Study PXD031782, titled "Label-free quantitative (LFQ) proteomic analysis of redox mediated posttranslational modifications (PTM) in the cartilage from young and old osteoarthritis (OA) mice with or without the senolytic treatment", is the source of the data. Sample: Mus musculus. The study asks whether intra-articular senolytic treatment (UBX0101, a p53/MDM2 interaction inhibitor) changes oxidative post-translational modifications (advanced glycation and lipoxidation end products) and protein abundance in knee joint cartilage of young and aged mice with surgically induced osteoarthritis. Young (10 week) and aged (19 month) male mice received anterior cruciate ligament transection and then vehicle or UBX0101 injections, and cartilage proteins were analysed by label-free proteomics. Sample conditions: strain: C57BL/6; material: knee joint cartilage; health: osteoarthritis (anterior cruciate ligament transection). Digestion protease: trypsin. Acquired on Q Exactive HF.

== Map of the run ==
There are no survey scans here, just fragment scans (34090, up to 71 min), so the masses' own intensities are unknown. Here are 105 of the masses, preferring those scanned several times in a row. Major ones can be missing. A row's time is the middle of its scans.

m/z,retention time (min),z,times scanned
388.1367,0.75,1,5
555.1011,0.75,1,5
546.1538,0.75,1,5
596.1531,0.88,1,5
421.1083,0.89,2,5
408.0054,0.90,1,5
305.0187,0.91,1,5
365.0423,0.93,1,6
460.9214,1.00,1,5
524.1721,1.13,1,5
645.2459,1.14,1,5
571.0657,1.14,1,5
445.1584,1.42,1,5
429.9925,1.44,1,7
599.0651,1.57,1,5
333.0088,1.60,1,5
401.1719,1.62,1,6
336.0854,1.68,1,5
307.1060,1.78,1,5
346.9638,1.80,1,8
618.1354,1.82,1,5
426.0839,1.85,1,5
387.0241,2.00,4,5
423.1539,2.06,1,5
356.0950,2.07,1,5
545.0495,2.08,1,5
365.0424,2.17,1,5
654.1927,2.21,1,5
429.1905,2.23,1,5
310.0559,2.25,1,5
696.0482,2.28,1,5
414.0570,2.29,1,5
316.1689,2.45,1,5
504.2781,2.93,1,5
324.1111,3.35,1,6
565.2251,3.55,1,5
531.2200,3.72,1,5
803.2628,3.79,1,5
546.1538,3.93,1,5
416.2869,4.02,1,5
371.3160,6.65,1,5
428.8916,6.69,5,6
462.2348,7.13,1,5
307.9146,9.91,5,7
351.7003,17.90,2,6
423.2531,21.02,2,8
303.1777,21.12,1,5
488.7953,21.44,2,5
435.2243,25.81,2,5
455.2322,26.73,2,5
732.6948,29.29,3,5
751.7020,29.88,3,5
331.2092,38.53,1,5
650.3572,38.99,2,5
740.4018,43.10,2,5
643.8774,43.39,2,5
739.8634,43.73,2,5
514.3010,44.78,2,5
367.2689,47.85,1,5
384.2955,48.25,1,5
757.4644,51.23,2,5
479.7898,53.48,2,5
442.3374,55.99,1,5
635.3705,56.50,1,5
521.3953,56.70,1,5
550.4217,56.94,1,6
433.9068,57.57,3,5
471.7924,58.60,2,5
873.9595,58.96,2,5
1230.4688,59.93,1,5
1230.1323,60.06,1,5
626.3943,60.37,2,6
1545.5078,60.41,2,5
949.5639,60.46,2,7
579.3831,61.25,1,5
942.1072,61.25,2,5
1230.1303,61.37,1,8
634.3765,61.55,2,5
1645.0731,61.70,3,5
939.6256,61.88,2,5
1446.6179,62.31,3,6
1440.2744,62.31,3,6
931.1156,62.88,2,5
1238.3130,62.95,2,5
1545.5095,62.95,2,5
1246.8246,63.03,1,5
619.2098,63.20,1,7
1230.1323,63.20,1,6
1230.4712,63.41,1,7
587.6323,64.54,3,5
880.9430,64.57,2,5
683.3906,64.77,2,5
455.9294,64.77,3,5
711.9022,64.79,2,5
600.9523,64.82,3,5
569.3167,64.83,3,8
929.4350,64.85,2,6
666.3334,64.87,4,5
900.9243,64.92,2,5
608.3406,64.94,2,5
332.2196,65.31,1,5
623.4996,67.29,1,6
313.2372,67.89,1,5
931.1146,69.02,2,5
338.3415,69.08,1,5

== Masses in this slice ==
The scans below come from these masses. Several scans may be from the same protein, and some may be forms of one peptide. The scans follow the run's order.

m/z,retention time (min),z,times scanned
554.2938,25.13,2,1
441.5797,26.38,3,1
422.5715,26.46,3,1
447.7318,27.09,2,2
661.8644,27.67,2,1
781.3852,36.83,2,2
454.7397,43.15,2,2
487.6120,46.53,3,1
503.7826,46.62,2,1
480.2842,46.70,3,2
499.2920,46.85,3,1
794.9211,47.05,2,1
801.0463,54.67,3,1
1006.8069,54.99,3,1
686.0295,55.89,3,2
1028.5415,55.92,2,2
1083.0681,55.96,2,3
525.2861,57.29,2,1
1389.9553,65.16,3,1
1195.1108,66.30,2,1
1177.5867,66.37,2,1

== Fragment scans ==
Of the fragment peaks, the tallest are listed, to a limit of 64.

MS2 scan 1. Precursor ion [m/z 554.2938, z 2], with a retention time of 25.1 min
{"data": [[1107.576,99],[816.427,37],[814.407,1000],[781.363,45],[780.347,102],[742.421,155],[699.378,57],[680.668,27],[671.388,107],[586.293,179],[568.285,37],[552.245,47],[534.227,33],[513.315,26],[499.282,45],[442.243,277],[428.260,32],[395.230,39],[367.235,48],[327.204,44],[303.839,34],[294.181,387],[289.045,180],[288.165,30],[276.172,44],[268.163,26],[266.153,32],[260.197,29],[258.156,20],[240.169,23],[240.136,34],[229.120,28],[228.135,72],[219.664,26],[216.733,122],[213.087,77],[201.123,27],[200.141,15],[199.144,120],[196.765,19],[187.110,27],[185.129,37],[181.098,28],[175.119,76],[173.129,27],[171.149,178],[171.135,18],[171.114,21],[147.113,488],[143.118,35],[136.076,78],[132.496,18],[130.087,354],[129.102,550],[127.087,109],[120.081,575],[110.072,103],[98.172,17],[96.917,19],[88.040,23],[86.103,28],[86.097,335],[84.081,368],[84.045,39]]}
Peak annotations: 147.113 is y1 +K, 294.181 is y2 +F, 781.363 is y7, 442.243 is b3 +(cam)-RID, 586.293 is b5 +GS, 699.378 is b6 +L, 814.407 is b7 +D, 129.102 is y1-H2O, 130.087 is y1-NH3, 276.172 is y2-H2O, 568.285 is b5-H2O, 1107.576 is parent, 173.129 is int. SL-CO, 201.123 is int. SL, 229.120 is int. ID, 84.081 is immonium K-NH3, 86.097 is immonium L/I, 88.040 is immonium D, 120.081 is immonium F
Peptide call: (cam)-RIDGSLDFK
Chance of being right: 70%

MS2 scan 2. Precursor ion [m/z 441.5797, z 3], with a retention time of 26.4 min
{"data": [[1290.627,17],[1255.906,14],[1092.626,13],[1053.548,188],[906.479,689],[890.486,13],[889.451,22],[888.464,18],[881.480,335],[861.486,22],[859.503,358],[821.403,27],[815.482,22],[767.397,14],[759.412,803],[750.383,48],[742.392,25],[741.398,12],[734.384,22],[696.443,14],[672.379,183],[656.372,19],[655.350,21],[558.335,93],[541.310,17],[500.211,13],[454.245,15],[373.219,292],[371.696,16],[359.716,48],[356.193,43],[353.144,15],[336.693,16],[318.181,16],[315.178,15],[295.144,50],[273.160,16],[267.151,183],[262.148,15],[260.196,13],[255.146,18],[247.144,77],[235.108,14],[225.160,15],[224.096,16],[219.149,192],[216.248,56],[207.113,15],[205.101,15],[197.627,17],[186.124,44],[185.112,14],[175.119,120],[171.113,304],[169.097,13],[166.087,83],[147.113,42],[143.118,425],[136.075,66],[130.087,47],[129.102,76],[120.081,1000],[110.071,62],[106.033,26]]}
Peak annotations: 175.119 is y1 +R, 373.219 is y3 +PT, 558.335 is y4 +K(cam), 672.379 is y5 +N, 336.693 is y5++, 759.412 is y6 +S, 906.479 is y7 +F, 1053.548 is y8 +F, 171.113 is b2 +VA, 356.193 is y3-NH3, 541.310 is y4-NH3, 655.350 is y5-NH3, 741.398 is y6-H2O, 742.392 is y6-NH3, 371.696 is y6-NH3++, 888.464 is y7-H2O, 889.451 is y7-NH3, 143.118 is a2, 207.113 is int. FS-CO, 219.149 is int. VF-CO, 235.108 is int. FS, 247.144 is int. VF, 267.151 is int. FF-CO, 295.144 is int. FF, 318.181 is int. AVF, 120.081 is immonium F
Peptide call: VAVFFSNK(cam)PTR
Chance of being right: 90%

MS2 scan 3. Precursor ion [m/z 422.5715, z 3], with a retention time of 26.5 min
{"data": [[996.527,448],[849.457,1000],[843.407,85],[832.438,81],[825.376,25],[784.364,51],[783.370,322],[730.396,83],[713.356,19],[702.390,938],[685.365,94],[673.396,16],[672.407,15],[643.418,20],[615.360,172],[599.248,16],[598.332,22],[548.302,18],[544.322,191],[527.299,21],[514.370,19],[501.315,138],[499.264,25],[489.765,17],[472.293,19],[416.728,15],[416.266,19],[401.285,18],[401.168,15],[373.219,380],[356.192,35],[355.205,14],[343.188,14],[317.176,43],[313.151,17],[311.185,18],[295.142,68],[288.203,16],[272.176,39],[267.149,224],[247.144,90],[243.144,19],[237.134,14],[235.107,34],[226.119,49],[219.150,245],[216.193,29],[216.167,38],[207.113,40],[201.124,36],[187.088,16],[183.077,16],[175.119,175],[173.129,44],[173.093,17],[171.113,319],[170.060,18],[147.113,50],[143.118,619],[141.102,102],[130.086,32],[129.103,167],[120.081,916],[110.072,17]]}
Relative to scan 2, this peptide measures about 57.02 Da lighter. The peaks in common include scan 2's b2, y1 and y3. Shifted by that mass: scan 2's y4 to 501.315, y5 to 615.360, y6 to 702.390, y7 to 849.457, y8 to 996.527.
Peak annotations: 175.119 is y1 +R, 373.219 is y3 +PT, 501.315 is y4 +K, 615.360 is y5 +N, 702.390 is y6 +S, 849.457 is y7 +F, 996.527 is y8 +F, 548.302 is y9++ +V, 171.113 is b2 +VA, 356.192 is y3-NH3, 598.332 is y5-NH3, 685.365 is y6-NH3, 343.188 is y6-NH3++, 832.438 is y7-NH3, 489.765 is y8-H2O++, 143.118 is a2, 207.113 is int. FS-CO, 219.150 is int. VF-CO, 235.107 is int. FS, 243.144 is int. NK, 247.144 is int. VF, 267.149 is int. FF-CO, 295.142 is int. FF, 120.081 is immonium F
Peptide call: VAVFFSNKPTR
Chance of being right: 99%

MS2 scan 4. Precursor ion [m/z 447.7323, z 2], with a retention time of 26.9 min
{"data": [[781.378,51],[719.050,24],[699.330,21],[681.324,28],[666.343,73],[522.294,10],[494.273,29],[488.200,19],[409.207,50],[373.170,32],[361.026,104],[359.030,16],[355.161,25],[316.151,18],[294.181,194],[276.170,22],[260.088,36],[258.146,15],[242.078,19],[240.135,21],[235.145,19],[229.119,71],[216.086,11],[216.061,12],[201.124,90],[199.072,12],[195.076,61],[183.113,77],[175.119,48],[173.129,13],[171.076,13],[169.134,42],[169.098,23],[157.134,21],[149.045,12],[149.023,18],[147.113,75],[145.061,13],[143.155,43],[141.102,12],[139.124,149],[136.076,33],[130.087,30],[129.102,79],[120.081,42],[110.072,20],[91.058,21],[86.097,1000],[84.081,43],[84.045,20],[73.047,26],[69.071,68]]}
Peak annotations: 147.113 is y1 +K, 294.181 is y2 +F, 409.207 is y3 +D, 522.294 is y4 +L, 666.343 is y6 +GS, 781.378 is y7 +D, 229.119 is b2 +ID, 373.170 is b4 +GS, 129.102 is y1-H2O, 130.087 is y1-NH3, 276.170 is y2-H2O, 355.161 is b4-H2O, 201.124 is a2, 258.146 is a3, 145.061 is int. GS, 242.078 is int. DGS-H2O, 260.088 is int. DGS, 316.151 is int. SLD, 84.081 is immonium K-NH3, 86.097 is immonium L/I, 120.081 is immonium F
Peptide call: IDGSLDFK
Chance of being right: 99%

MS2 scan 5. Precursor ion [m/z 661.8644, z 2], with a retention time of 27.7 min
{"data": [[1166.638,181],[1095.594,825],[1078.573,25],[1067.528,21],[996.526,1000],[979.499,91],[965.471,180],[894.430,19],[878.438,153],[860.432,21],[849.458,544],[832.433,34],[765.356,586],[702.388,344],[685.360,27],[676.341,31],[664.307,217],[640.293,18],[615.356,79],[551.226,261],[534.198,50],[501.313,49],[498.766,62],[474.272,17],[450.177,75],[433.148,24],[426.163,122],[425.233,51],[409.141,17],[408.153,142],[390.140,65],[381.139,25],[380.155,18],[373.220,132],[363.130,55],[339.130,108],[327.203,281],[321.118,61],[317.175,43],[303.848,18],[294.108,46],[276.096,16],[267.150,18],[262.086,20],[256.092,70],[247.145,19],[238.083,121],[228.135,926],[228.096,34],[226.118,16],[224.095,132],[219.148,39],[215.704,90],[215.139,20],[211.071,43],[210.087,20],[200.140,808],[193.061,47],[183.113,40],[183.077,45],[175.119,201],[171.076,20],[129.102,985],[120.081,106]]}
Compared with scan 3, this peptide measures about 57.02 Da heavier. Shared peaks include scan 3's y1, y3, y4, y5, y6, y7 and y8. Shifted by that mass: scan 3's b2 to 228.135.
Peak annotations: 175.119 is y1 +R, 373.220 is y3 +PT, 501.313 is y4 +K, 615.356 is y5 +N, 702.388 is y6 +S, 849.458 is y7 +F, 425.233 is y7++, 996.526 is y8 +F, 498.766 is y8++, 1095.594 is y9 +V, 1166.638 is y10 +A, 228.135 is b2 +(cam)-VA, 327.203 is b3 +V, 474.272 is b4 +F, 685.360 is y6-NH3, 832.433 is y7-NH3, 979.499 is y8-NH3, 1078.573 is y9-NH3, 129.102 is a1, 200.140 is a2, 219.148 is int. VF-CO, 247.145 is int. VF, 120.081 is immonium F
Peptide call: (cam)-VAVFFSNKPTR
Chance of being right: 75%

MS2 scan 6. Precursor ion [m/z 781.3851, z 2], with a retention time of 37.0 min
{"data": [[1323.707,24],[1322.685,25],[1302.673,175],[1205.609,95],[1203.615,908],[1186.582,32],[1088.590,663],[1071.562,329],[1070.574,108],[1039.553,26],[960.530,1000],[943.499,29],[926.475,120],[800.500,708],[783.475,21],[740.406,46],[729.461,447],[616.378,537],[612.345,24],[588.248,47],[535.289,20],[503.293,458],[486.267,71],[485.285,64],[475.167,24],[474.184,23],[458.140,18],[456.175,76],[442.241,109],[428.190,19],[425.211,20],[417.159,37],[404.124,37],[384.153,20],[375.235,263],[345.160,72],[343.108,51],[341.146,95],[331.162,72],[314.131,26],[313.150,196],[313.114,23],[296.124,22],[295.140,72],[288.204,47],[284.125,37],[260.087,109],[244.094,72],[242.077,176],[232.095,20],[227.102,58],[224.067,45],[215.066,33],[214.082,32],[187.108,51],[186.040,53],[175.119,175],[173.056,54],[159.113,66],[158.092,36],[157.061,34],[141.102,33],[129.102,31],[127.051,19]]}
Peak annotations: 175.119 is y1 +R, 288.204 is y2 +I, 375.235 is y3 +S, 503.293 is y4 +Q, 616.378 is y5 +I, 729.461 is y6 +L, 800.500 is y7 +A, 960.530 is y8 +C(cam), 1088.590 is y9 +Q, 1203.615 is y10 +D, 1302.673 is y11 +V, 173.056 is b2 +GD, 260.087 is b3 +S, 474.184 is b5 +VD, 158.092 is y1-NH3, 485.285 is y4-H2O, 486.267 is y4-NH3, 783.475 is y7-NH3, 943.499 is y8-NH3, 1070.574 is y9-H2O, 1071.562 is y9-NH3, 1186.582 is y10-NH3, 242.077 is b3-H2O, 341.146 is b4-H2O, 456.175 is b5-H2O, 232.095 is a3, 159.113 is int. SV-CO, 187.108 is int. SV, 244.094 is int. DQ, 345.160 is int. C(cam)AL, 404.124 is int. DQC(cam), 417.159 is int. DSVD
Peptide call: GDSVDQC(cam)ALIQSIR
Chance of being right: 99%

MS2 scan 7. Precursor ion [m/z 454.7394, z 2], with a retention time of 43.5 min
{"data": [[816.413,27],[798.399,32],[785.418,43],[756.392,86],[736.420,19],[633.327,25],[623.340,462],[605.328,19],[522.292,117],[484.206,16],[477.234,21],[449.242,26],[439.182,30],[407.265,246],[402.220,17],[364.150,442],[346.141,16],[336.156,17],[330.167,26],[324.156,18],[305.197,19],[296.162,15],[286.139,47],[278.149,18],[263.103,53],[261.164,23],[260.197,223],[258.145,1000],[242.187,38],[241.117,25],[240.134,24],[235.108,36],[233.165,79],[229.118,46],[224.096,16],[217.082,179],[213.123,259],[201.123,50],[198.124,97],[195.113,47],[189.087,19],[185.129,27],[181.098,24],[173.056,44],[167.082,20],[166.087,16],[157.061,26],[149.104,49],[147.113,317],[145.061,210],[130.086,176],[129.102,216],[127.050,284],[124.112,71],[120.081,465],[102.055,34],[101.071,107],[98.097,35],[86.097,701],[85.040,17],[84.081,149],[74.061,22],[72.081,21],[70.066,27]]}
Peak annotations: 147.113 is y1 +K, 260.197 is y2 +L, 407.265 is y3 +F, 522.292 is y4 +D, 623.340 is y5 +T, 736.420 is y6 +L, 173.056 is b1 +(cam)-D, 286.139 is b2 +L, 129.102 is y1-H2O, 130.086 is y1-NH3, 242.187 is y2-H2O, 605.328 is y5-H2O, 484.206 is b4-H2O, 145.061 is a1, 258.145 is a2, 189.087 is int. TD-CO, 217.082 is int. TD, 235.108 is int. DF-CO, 263.103 is int. DF, 330.167 is int. LTD, 346.141 is int. TDF-H2O, 364.150 is int. TDF, 477.234 is int. LTDF, 74.061 is immonium T, 84.081 is immonium K-NH3, 86.097 is immonium L/I, 120.081 is immonium F
Peptide call: (cam)-DLTDFLK
Chance of being right: 85%

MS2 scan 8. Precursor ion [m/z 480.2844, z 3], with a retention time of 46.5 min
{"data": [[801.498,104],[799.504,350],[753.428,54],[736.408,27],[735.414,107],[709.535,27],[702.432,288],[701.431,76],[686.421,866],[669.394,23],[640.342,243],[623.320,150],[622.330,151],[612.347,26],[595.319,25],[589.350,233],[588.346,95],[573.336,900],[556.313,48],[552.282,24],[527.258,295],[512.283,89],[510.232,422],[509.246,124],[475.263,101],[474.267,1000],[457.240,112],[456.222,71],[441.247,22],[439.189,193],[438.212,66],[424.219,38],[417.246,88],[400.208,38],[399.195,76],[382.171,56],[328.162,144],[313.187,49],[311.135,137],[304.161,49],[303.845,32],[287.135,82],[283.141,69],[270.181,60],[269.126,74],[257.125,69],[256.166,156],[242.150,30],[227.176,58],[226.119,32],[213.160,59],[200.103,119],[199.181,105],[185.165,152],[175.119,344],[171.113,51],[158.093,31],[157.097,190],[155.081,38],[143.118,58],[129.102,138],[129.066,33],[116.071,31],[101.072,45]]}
Peak annotations: 175.119 is y1 +R, 304.161 is y2 +E, 417.246 is y3 +L, 474.267 is y4 +G, 573.336 is y5 +V, 686.421 is y6 +L, 799.504 is y7 +I, 200.103 is b2 +QA, 257.125 is b3 +G, 328.162 is b4 +A, 456.222 is b5 +Q, 527.258 is b6 +A, 640.342 is b7 +L, 753.428 is b8 +I, 158.093 is y1-NH3, 287.135 is y2-NH3, 457.240 is y4-NH3, 556.313 is y5-NH3, 669.394 is y6-NH3, 311.135 is b4-NH3, 438.212 is b5-H2O, 439.189 is b5-NH3, 509.246 is b6-H2O, 510.232 is b6-NH3, 622.330 is b7-H2O, 623.320 is b7-NH3, 735.414 is b8-H2O, 101.072 is a1, 612.347 is a7, 129.066 is int. AG, 129.102 is int. VG-CO, 143.118 is int. GL-CO, 157.097 is int. VG, 171.113 is int. GL, 185.165 is int. LV-CO, 199.181 is int. LI-CO, 213.160 is int. LV, 227.176 is int. LI, 270.181 is int. LVG, 313.187 is int. QAL
Peptide call: QAGAQALILVGLER
Chance of being right: 99%

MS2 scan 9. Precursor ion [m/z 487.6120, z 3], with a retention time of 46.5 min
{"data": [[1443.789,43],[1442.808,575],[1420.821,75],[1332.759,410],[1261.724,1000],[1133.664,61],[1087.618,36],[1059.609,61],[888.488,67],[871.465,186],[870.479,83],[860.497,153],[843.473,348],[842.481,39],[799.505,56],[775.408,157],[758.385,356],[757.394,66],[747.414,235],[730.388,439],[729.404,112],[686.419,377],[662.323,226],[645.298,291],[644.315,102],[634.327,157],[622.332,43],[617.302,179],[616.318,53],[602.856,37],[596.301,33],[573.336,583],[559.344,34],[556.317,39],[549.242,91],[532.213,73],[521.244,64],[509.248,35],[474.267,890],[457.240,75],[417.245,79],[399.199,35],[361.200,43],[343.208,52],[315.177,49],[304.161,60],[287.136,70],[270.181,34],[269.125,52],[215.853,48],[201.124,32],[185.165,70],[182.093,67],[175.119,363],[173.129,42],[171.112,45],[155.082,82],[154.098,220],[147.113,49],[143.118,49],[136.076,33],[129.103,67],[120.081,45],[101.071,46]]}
Peak annotations: none
Peptide call: no reliable match

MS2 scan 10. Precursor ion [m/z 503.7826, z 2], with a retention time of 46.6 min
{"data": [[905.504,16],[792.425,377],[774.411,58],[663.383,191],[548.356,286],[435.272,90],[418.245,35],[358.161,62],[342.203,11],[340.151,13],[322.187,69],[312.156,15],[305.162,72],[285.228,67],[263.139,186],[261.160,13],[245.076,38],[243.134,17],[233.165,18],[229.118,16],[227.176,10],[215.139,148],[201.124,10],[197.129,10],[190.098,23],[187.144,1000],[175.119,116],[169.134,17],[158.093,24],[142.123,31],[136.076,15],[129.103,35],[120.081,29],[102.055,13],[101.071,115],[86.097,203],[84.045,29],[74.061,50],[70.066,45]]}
Peak annotations: 175.119 is y1 +R, 322.187 is y2 +F, 435.272 is y3 +L, 548.356 is y4 +I, 663.383 is y5 +D, 792.425 is y6 +E, 905.504 is y7 +L, 215.139 is b2 +TL, 158.093 is y1-NH3, 305.162 is y2-NH3, 418.245 is y3-NH3, 774.411 is y6-H2O, 197.129 is b2-H2O, 74.061 is a1, 187.144 is a2, 201.124 is int. DI-CO, 227.176 is int. IL, 229.118 is int. DI, 233.165 is int. LF-CO, 243.134 is int. LE, 245.076 is int. ED, 261.160 is int. LF, 340.151 is int. LED-H2O, 342.203 is int. DIL, 358.161 is int. LED, 84.045 is immonium E-H2O, 86.097 is immonium L/I, 102.055 is immonium E, 120.081 is immonium F
Peptide call: TLEDILFR
Chance of being right: 99%

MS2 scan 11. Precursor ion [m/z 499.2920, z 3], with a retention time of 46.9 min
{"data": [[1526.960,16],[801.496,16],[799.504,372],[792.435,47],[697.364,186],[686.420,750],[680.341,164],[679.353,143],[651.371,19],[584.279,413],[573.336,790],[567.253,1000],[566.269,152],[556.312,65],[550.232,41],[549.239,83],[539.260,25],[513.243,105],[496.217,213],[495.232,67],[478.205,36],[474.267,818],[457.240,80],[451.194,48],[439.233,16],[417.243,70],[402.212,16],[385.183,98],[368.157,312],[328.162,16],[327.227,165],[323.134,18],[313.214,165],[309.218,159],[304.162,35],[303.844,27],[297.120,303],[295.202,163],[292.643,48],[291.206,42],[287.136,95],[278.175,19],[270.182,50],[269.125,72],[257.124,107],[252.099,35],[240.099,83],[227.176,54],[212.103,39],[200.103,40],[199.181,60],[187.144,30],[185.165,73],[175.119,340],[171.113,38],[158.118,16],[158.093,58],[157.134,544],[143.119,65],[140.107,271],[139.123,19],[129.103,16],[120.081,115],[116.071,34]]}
Peak annotations: 175.119 is y1 +R, 304.162 is y2 +E, 417.243 is y3 +L, 474.267 is y4 +G, 573.336 is y5 +V, 686.420 is y6 +L, 799.504 is y7 +I, 257.124 is b2 +(cam)-QA, 385.183 is b4 +GA, 513.243 is b5 +Q, 584.279 is b6 +A, 697.364 is b7 +L, 287.136 is y2-NH3, 457.240 is y4-NH3, 556.312 is y5-NH3, 240.099 is b2-NH3, 297.120 is b3-NH3, 368.157 is b4-NH3, 495.232 is b5-H2O, 496.217 is b5-NH3, 566.269 is b6-H2O, 567.253 is b6-NH3, 679.353 is b7-H2O, 680.341 is b7-NH3, 792.435 is b8-H2O, 158.093 is a1, 143.119 is int. GL-CO, 171.113 is int. GL, 199.181 is int. LI-CO, 200.103 is int. AQ, 227.176 is int. LI, 270.182 is int. LVG, 328.162 is int. AGAQ
Peptide call: (cam)-QAGAQALILVGLER
Chance of being right: 35%

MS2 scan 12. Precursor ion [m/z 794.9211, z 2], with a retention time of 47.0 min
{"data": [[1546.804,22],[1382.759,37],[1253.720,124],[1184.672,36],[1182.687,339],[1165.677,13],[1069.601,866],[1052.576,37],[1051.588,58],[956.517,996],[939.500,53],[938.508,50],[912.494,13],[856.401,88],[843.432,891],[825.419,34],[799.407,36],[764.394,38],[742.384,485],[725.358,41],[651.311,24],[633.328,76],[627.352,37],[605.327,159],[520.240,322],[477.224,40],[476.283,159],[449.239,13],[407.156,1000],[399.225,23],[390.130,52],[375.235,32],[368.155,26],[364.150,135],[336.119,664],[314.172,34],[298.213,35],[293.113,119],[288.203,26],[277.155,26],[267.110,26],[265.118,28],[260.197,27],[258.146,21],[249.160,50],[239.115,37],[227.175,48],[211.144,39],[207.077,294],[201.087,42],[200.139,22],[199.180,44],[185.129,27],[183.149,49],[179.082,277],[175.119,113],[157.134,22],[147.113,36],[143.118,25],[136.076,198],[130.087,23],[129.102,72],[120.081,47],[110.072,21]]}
Peak annotations: 175.119 is y1 +R, 288.203 is y2 +I, 375.235 is y3 +S, 476.283 is y4 +T, 605.327 is y5 +E, 742.384 is y6 +H, 843.432 is y7 +T, 956.517 is y8 +L, 1069.601 is y9 +L, 1182.687 is y10 +L, 1253.720 is y11 +A, 1382.759 is y12 +E, 207.077 is b1 +(carb)-Y, 336.119 is b2 +E, 407.156 is b3 +A, 520.240 is b4 +L, 633.328 is b5 +L, 725.358 is y6-NH3, 825.419 is y7-H2O, 938.508 is y8-H2O, 1051.588 is y9-H2O, 1052.576 is y9-NH3, 179.082 is a1, 157.134 is int. AL-CO, 185.129 is int. AL, 199.180 is int. LL-CO, 201.087 is int. EA, 227.175 is int. LL, 239.115 is int. TH, 267.110 is int. HE, 298.213 is int. ALL, 314.172 is int. EAL, 368.155 is int. THE, 110.072 is immonium H, 136.076 is immonium Y
Peptide call: (carb)-YEALLLTHETSIR
Chance of being right: 90%

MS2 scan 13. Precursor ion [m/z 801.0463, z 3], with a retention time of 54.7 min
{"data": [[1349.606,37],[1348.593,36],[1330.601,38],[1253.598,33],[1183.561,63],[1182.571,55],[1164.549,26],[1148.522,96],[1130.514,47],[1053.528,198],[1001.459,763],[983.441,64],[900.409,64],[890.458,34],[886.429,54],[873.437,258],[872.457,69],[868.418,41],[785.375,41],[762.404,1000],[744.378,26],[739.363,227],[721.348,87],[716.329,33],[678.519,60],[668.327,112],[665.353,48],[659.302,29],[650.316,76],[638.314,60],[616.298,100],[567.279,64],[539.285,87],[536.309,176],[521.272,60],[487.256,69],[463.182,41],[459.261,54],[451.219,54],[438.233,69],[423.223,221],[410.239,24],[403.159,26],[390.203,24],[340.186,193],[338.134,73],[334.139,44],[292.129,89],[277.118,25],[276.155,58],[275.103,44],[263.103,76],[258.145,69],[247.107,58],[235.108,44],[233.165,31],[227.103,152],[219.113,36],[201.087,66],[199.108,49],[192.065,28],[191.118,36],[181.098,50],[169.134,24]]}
Peak annotations: 276.155 is y2 +EK, 423.223 is y3 +F, 536.309 is y4 +L, 665.353 is y5 +E, 762.404 is y6 +P, 890.458 is y7 +Q, 1053.528 is y8 +Y, 1182.571 is y9 +E, 1253.598 is y10 +A, 199.108 is b2 +TP, 539.285 is b6, 668.327 is b7 +E, 739.363 is b8 +A, 886.429 is b9 +F, 1001.459 is b10 +D, 1148.522 is b11 +F, 1348.593 is b13 +AE, 872.457 is y7-H2O, 873.437 is y7-NH3, 1164.549 is y9-H2O, 181.098 is b2-H2O, 521.272 is b6-H2O, 650.316 is b7-H2O, 721.348 is b8-H2O, 868.418 is b9-H2O, 983.441 is b10-H2O, 1130.514 is b11-H2O, 1330.601 is b13-H2O, 258.145 is a3, 191.118 is int. AF-CO, 201.087 is int. EA, 219.113 is int. AF, 227.103 is int. PE, 235.108 is int. FD-CO, 263.103 is int. FD, 277.118 is int. FE, 292.129 is int. YQ, 334.139 is int. AFD, 340.186 is int. PEL, 390.203 is int. ELF, 438.233 is int. PSGPV, 463.182 is int. EAFD, 487.256 is int. PELF, 567.279 is int. PSGPVE, 616.298 is int. PELFE, 659.302 is int. PVEAFD, 1349.606 is b13 13C
Peptide call: TPSGPVEAFDFAEYQPELFEK
Chance of being right: 99%

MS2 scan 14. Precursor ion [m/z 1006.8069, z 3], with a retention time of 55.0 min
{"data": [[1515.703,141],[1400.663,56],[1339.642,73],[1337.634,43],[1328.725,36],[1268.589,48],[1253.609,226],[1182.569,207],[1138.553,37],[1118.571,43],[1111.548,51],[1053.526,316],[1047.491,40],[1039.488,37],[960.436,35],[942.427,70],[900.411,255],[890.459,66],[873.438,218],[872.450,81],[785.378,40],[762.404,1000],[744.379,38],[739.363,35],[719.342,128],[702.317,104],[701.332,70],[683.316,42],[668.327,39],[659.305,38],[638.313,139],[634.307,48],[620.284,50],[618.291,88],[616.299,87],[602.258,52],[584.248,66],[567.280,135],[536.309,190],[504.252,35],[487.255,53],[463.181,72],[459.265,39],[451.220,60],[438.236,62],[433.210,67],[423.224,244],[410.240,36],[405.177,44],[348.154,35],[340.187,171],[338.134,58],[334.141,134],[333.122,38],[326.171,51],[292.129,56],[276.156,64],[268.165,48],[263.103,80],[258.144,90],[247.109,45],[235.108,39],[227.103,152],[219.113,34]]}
Against scan 13, the neutral mass is about 617.28 Da heavier. Shared peaks include that scan's y2, y3, y4, y6, y7, y8, y9 and y10.
Peak annotations: 276.156 is y2 +EK, 423.224 is y3 +F, 536.309 is y4 +L, 762.404 is y6 +PE, 890.459 is y7 +Q, 1053.526 is y8 +Y, 1182.569 is y9 +E, 1253.609 is y10 +A, 1400.663 is y11 +F, 1515.703 is y12 +D, 433.210 is b4, 504.252 is b5 +A, 618.291 is b6 +N, 719.342 is b7 +T, 960.436 is b10 +PSG, 258.144 is y2-H2O, 872.450 is y7-H2O, 873.438 is y7-NH3, 268.165 is b3-H2O, 701.332 is b7-H2O, 702.317 is b7-NH3, 942.427 is b10-H2O, 1039.488 is b11-H2O, 1138.553 is b12-H2O, 1268.589 is b13-NH3, 219.113 is int. AF, 227.103 is int. PE, 235.108 is int. FD-CO, 247.109 is int. VM(ox), 263.103 is int. FD, 292.129 is int. YQ, 326.171 is int. PVE, 333.122 is int. M(ox)AN, 334.141 is int. SVM(ox), 340.187 is int. PEL, 348.154 is int. EAF, 438.236 is int. PSGPV, 463.181 is int. EAFD, 487.255 is int. PELF, 567.280 is int. PSGPVE, 616.299 is int. PELFE, 659.305 is int. PVEAFD
Peptide call: VSVM(ox)ANTPSGPVEAFDFAEYQPELFEK
Chance of being right: 99%

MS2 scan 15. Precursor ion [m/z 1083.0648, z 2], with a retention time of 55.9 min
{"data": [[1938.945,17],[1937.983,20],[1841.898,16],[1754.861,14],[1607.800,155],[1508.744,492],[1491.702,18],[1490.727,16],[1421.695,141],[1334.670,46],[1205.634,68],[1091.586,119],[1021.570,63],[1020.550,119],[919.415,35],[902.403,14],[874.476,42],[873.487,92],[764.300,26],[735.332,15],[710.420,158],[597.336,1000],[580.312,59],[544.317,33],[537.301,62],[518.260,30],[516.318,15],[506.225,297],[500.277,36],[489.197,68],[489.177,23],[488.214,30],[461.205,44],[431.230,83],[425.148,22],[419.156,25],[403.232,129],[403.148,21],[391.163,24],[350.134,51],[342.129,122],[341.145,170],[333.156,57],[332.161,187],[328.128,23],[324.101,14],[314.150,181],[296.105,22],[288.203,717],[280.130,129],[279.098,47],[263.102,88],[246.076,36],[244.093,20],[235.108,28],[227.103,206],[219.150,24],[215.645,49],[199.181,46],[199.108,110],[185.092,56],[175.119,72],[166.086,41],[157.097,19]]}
Peak annotations: 175.119 is y1 +R, 288.203 is y2 +L, 403.232 is y3 +D, 500.277 is y4 +P, 597.336 is y5 +P, 710.420 is y6 +L, 873.487 is y7 +Y, 1020.550 is y8 +F, 1091.586 is y9 +A, 1205.634 is y10 +N, 1334.670 is y11 +E, 1421.695 is y12 +S, 1508.744 is y13 +S, 1607.800 is y14 +V, 1754.861 is y15 +F, 1841.898 is y16 +S, 1938.945 is y17 +P, 580.312 is y5-NH3, 537.301 is y9-H2O++, 1490.727 is y13-H2O, 1491.702 is y13-NH3, 199.181 is a2, 157.097 is int. PS-CO, 185.092 is int. PS, 235.108 is int. SF, 244.093 is int. EN, 314.150 is int. PSF-H2O, 332.161 is int. PSF, 333.156 is int. NAF, 431.230 is int. PSFV, 518.260 is int. PSFVS
Peptide call: LLPSFVSSENAFYLPPDLR
Chance of being right: 99%

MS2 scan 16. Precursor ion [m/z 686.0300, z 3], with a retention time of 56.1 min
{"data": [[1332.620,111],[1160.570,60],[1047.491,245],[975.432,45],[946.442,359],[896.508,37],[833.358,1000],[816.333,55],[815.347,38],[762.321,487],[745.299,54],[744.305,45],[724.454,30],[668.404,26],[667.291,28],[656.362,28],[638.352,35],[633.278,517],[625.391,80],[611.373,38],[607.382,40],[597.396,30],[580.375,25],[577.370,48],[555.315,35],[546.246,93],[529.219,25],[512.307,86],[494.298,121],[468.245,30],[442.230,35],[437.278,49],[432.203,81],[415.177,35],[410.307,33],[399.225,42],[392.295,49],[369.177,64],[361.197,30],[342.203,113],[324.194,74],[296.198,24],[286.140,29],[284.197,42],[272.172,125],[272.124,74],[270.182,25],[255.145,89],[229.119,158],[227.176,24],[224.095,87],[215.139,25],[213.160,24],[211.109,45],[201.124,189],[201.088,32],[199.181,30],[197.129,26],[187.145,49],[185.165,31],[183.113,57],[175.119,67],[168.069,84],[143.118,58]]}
Peak annotations: 175.119 is y1 +R, 272.172 is y2 +P, 432.203 is y3 +C(cam), 546.246 is y4 +N, 633.278 is y5 +S, 762.321 is y6 +E, 833.358 is y7 +A, 946.442 is y8 +I, 1047.491 is y9 +T, 1160.570 is y10 +L, 1332.620 is y12 +GD, 229.119 is b2 +EV, 342.203 is b3 +L, 512.307 is b5 +LG, 625.391 is b6 +I, 724.454 is b7 +V, 896.508 is b9 +GD, 255.145 is y2-NH3, 415.177 is y3-NH3, 529.219 is y4-NH3, 744.305 is y6-H2O, 745.299 is y6-NH3, 815.347 is y7-H2O, 816.333 is y7-NH3, 211.109 is b2-H2O, 324.194 is b3-H2O, 437.278 is b4-H2O, 494.298 is b5-H2O, 607.382 is b6-H2O, 201.124 is a2, 597.396 is a6, 185.165 is int. VL-CO, 187.145 is int. LT-CO, 197.129 is int. LT-H2O, 199.181 is int. LL-CO, 201.088 is int. AE, 213.160 is int. VL, 215.139 is int. LT, 227.176 is int. LL, 270.182 is int. GIV, 272.124 is int. VGD, 284.197 is int. LLG, 286.140 is int. GDL
Peptide call: EVLLGIVGDLTIAESNC(cam)PR
Chance of being right: 99%

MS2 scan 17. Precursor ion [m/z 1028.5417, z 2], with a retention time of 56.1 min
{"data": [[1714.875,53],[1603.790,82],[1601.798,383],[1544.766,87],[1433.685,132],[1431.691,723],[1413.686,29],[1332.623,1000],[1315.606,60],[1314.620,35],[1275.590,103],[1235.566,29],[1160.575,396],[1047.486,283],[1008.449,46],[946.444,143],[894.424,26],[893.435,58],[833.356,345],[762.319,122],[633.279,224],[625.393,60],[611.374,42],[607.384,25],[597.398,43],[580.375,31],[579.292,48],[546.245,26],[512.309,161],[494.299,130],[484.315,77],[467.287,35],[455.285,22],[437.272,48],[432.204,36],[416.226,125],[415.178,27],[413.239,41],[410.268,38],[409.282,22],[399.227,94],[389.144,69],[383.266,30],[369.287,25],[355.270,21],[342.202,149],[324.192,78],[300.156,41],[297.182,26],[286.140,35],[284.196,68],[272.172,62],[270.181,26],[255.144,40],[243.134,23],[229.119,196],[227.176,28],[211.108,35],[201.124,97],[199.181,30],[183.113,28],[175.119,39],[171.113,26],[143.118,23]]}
The same neutral mass as scan 16, at another charge and at about the same time. Shared peaks include that scan's y4, y5, y6, y7, y8, y9, y10 and y12.
Peak annotations: 175.119 is y1 +R, 272.172 is y2 +P, 432.204 is y3 +C(cam), 546.245 is y4 +N, 633.279 is y5 +S, 762.319 is y6 +E, 833.356 is y7 +A, 946.444 is y8 +I, 1047.486 is y9 +T, 1160.575 is y10 +L, 1275.590 is y11 +D, 1332.623 is y12 +G, 1431.691 is y13 +V, 1544.766 is y14 +I, 1601.798 is y15 +G, 1714.875 is y16 +L, 229.119 is b2 +EV, 342.202 is b3 +L, 455.285 is b4 +L, 512.309 is b5 +G, 625.393 is b6 +I, 255.144 is y2-NH3, 415.178 is y3-NH3, 1314.620 is y12-H2O, 1315.606 is y12-NH3, 1413.686 is y13-H2O, 211.108 is b2-H2O, 324.192 is b3-H2O, 437.272 is b4-H2O, 494.299 is b5-H2O, 607.384 is b6-H2O, 201.124 is a2, 484.315 is a5, 597.398 is a6, 143.118 is int. LG-CO, 171.113 is int. LG, 199.181 is int. LL-CO, 227.176 is int. LL, 270.181 is int. GIV, 284.196 is int. LLG, 286.140 is int. GDL, 383.266 is int. VLLG
Peptide call: EVLLGIVGDLTIAESNC(cam)PR
Chance of being right: 99%

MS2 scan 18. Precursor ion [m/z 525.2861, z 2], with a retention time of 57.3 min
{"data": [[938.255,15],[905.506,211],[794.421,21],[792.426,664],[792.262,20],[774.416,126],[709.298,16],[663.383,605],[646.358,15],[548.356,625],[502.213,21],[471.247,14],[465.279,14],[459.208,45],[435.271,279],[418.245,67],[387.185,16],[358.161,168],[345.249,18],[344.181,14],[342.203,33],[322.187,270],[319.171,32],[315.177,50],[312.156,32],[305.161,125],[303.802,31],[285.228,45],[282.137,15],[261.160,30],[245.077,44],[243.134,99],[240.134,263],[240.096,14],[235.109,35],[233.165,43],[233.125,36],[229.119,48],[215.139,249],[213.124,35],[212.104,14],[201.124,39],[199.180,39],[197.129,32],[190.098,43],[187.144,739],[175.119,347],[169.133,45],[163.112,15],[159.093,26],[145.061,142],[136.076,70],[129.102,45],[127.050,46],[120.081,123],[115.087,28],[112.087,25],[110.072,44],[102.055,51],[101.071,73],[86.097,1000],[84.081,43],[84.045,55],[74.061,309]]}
Relative to scan 10, this peptide measures about 43.01 Da heavier. Recurring here: that scan's y1, y2, y3, y4, y5, y6 and y7.
Peak annotations: 175.119 is y1 +R, 322.187 is y2 +F, 435.271 is y3 +L, 548.356 is y4 +I, 663.383 is y5 +D, 792.426 is y6 +E, 905.506 is y7 +L, 145.061 is b1 +(carb)-T, 387.185 is b3 +LE, 502.213 is b4 +D, 305.161 is y2-NH3, 418.245 is y3-NH3, 646.358 is y5-NH3, 774.416 is y6-H2O, 240.134 is b2-H2O, 201.124 is int. DI-CO, 215.139 is int. LE-CO, 229.119 is int. DI, 233.165 is int. LF-CO, 243.134 is int. LE, 245.077 is int. ED, 261.160 is int. LF, 342.203 is int. DIL, 358.161 is int. LED, 471.247 is int. LEDI, 74.061 is immonium T, 84.045 is immonium E-H2O, 86.097 is immonium L/I, 102.055 is immonium E, 112.087 is immonium R-NH3, 120.081 is immonium F
Peptide call: (carb)-TLEDILFR
Chance of being right: 90%

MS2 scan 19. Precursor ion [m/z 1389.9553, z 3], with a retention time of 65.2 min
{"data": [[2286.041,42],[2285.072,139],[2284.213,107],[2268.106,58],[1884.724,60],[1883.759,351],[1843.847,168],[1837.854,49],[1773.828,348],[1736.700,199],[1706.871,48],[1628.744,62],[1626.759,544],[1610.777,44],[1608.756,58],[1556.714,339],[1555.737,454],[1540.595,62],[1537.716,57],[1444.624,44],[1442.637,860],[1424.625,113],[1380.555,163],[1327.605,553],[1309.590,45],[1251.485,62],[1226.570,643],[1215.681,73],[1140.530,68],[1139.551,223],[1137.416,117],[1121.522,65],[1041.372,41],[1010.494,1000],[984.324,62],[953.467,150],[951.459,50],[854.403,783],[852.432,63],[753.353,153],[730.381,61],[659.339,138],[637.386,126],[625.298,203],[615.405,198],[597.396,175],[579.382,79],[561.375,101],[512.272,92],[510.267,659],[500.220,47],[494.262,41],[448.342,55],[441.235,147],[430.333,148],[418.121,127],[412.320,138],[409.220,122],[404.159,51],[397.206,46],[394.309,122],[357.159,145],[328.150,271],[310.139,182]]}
Peak annotations: 409.220 is y3 +FSR, 510.267 is y4 +T, 625.298 is y5 +D, 753.353 is y6 +Q, 854.403 is y7 +T, 953.467 is y8 +V, 1010.494 is y9 +G, 1139.551 is y10 +E, 1226.570 is y11 +S, 1327.605 is y12 +T, 1442.637 is y13 +D, 1555.737 is y14 +L, 1626.759 is y15 +A, 1773.828 is y16 +F, 2285.072 is y21, 404.159 is b3 +DKC(cam), 984.324 is b7, 1041.372 is b8 +G, 1251.485 is b10 +PL, 1380.555 is b11 +E, 1540.595 is b12 +C(cam), 1736.700 is b14 +PV, 1883.759 is b15 +F, 1121.522 is y10-H2O, 1309.590 is y12-H2O, 1424.625 is y13-H2O, 1537.716 is y14-H2O, 1608.756 is y15-H2O, 2268.106 is y21-NH3, 310.139 is int. PTE-H2O, 328.150 is int. PTE, 357.159 is int. C(cam)PV, 397.206 is int. GPLE, 418.121 is int. C(cam)PC(cam), 441.235 is int. PTEL, 500.220 is int. PLEC(cam), 512.272 is int. PTELA, 659.339 is int. PTELAF
Peptide call: DKC(cam)PC(cam)C(cam)YGPLEC(cam)PVFPTELAFALDTSEGVTQDTFSR
Chance of being right: 99%

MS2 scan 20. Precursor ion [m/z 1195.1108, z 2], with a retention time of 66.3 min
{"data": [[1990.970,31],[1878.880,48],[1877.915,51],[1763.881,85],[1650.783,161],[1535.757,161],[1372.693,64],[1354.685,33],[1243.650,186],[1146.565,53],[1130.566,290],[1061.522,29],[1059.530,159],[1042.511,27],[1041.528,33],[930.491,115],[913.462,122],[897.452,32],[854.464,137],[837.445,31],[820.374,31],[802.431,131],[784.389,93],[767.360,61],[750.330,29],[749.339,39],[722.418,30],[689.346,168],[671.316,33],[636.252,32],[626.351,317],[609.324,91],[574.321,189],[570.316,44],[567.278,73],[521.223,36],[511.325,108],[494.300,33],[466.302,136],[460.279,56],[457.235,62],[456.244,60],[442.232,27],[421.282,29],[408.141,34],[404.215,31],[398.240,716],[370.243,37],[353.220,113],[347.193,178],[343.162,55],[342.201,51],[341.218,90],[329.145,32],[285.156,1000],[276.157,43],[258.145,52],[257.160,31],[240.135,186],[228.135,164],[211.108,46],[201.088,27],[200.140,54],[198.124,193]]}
Peak annotations: 276.157 is y2 +EK, 347.193 is y3 +A, 460.279 is y4 +I, 574.321 is y5 +N, 689.346 is y6 +D, 802.431 is y7 +L, 930.491 is y8 +Q, 1059.530 is y9 +E, 1130.566 is y10 +A, 1243.650 is y11 +L, 1372.693 is y12 +E, 1535.757 is y13 +Y, 1650.783 is y14 +D, 1763.881 is y15 +L, 1878.880 is y16 +D, 285.156 is b2 +(cam)-LN, 398.240 is b3 +L, 511.325 is b4 +L, 626.351 is b5 +D, 854.464 is b7 +LD, 1146.565 is b9 +YE, 258.145 is y2-H2O, 913.462 is y8-NH3, 1041.528 is y9-H2O, 1042.511 is y9-NH3, 1354.685 is y12-H2O, 494.300 is b4-NH3, 609.324 is b5-NH3, 722.418 is b6-NH3, 837.445 is b7-NH3, 257.160 is a2, 370.243 is a3, 200.140 is int. NL-CO, 201.088 is int. AE, 228.135 is int. NL, 329.145 is int. AEQ, 341.218 is int. NLL, 342.201 is int. LLD, 343.162 is int. LDN, 408.141 is int. DYE, 442.232 is int. LAEQ, 456.244 is int. NLLD, 521.223 is int. LDYE
Peptide call: (cam)-LNLLDLDYELAEQLDNIAEK
Chance of being right: 55%

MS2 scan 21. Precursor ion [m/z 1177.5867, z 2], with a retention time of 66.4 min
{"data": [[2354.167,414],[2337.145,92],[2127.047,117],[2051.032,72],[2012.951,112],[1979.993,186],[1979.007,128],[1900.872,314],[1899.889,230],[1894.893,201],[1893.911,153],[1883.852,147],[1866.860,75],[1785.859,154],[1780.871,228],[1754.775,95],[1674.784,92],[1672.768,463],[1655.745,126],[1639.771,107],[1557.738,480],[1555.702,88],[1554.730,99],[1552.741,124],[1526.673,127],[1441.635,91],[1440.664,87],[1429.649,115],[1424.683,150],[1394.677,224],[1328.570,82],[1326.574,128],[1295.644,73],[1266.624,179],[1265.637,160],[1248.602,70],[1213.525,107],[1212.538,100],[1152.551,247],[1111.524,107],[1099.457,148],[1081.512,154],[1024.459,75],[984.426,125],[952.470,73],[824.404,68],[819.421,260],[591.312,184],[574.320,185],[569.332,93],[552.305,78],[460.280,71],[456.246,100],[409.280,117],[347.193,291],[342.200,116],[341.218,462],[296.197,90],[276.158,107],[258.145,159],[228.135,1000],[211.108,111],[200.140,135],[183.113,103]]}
Peak annotations: 276.158 is y2 +EK, 347.193 is y3 +A, 460.280 is y4 +I, 574.320 is y5 +N, 1081.512 is y9, 1152.551 is y10 +A, 1265.637 is y11 +L, 1394.677 is y12 +E, 1557.738 is y13 +Y, 1672.768 is y14 +D, 1785.859 is y15 +L, 1900.872 is y16 +D, 2127.047 is y18 +LL, 228.135 is b2 +LN, 341.218 is b3 +L, 569.332 is b5 +LD, 1424.683 is b12, 1552.741 is b13 +Q, 1780.871 is b15 +LD, 1894.893 is b16 +N, 258.145 is y2-H2O, 1248.602 is y11-NH3, 1655.745 is y14-NH3, 1883.852 is y16-NH3, 211.108 is b2-NH3, 552.305 is b5-NH3, 200.140 is a2, 2354.167 is parent, 342.200 is int. LLD, 456.246 is int. NLLD
Peptide call: LNLLDLDYELAEQLDNIAEK and a sodium ion in place of a proton (+21.982 Da), position not fixed by the fragments
Chance of being right: 90%

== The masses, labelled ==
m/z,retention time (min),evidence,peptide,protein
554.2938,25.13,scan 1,(cam)-RIDGSLDFK (uncertain),"Fgg, if the peptide is right"
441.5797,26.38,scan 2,VAVFFSNK(cam)PTR,Col6a3
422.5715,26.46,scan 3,VAVFFSNKPTR,Col6a3
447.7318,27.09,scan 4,IDGSLDFK,Fgg
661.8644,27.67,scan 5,(cam)-VAVFFSNKPTR (uncertain),"Col6a3, if the peptide is right"
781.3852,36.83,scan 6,GDSVDQC(cam)ALIQSIR,Col6a3
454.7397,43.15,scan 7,(cam)-DLTDFLK,Col6a3
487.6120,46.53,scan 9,not assigned,-
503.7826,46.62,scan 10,TLEDILFR,Fgg
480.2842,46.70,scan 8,QAGAQALILVGLER,Col6a3
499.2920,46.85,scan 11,(cam)-QAGAQALILVGLER (only a guess),"Col6a3, if the peptide is right"
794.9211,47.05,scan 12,(carb)-YEALLLTHETSIR,Fgg
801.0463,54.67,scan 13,TPSGPVEAFDFAEYQPELFEK,Col6a3
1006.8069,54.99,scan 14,VSVM(ox)ANTPSGPVEAFDFAEYQPELFEK,Col6a3
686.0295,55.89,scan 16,EVLLGIVGDLTIAESNC(cam)PR,Col6a3
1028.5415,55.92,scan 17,EVLLGIVGDLTIAESNC(cam)PR,Col6a3
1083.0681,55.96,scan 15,LLPSFVSSENAFYLPPDLR,Col6a3
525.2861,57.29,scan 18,(carb)-TLEDILFR,Fgg
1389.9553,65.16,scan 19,DKC(cam)PC(cam)C(cam)YGPLEC(cam)PVFPTELAFALDTSEGVTQDTFSR,Col6a3
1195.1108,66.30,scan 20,(cam)-LNLLDLDYELAEQLDNIAEK (uncertain),"Col6a3, if the peptide is right"
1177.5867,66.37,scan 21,"LNLLDLDYELAEQLDNIAEK and a sodium ion in place of a proton (+21.982 Da), position not fixed by the fragments",Col6a3

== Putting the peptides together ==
- Scans 2, 3, 6, 7, 8, 13, 14, 15, 16, 17, 19 and 21: 10 peptides of Collagen alpha-3(VI) chain (Col6a3, E9PWQ3). These scans cover residues 1884-1910, 1968-1981, 2005-2024, 2368-2417, 2420-2438, 2508-2518, 2570-2576 and 2812-2830 of its 3284 residues. Scans 5, 11 and 20 may belong here too.
- Scans 4, 10, 12 and 18: 3 peptides of Fibrinogen gamma chain (Fgg, Q8VCM7). These scans cover residues 67-74, 121-133 and 223-230 of its 436 residues. Scan 1 may belong here too.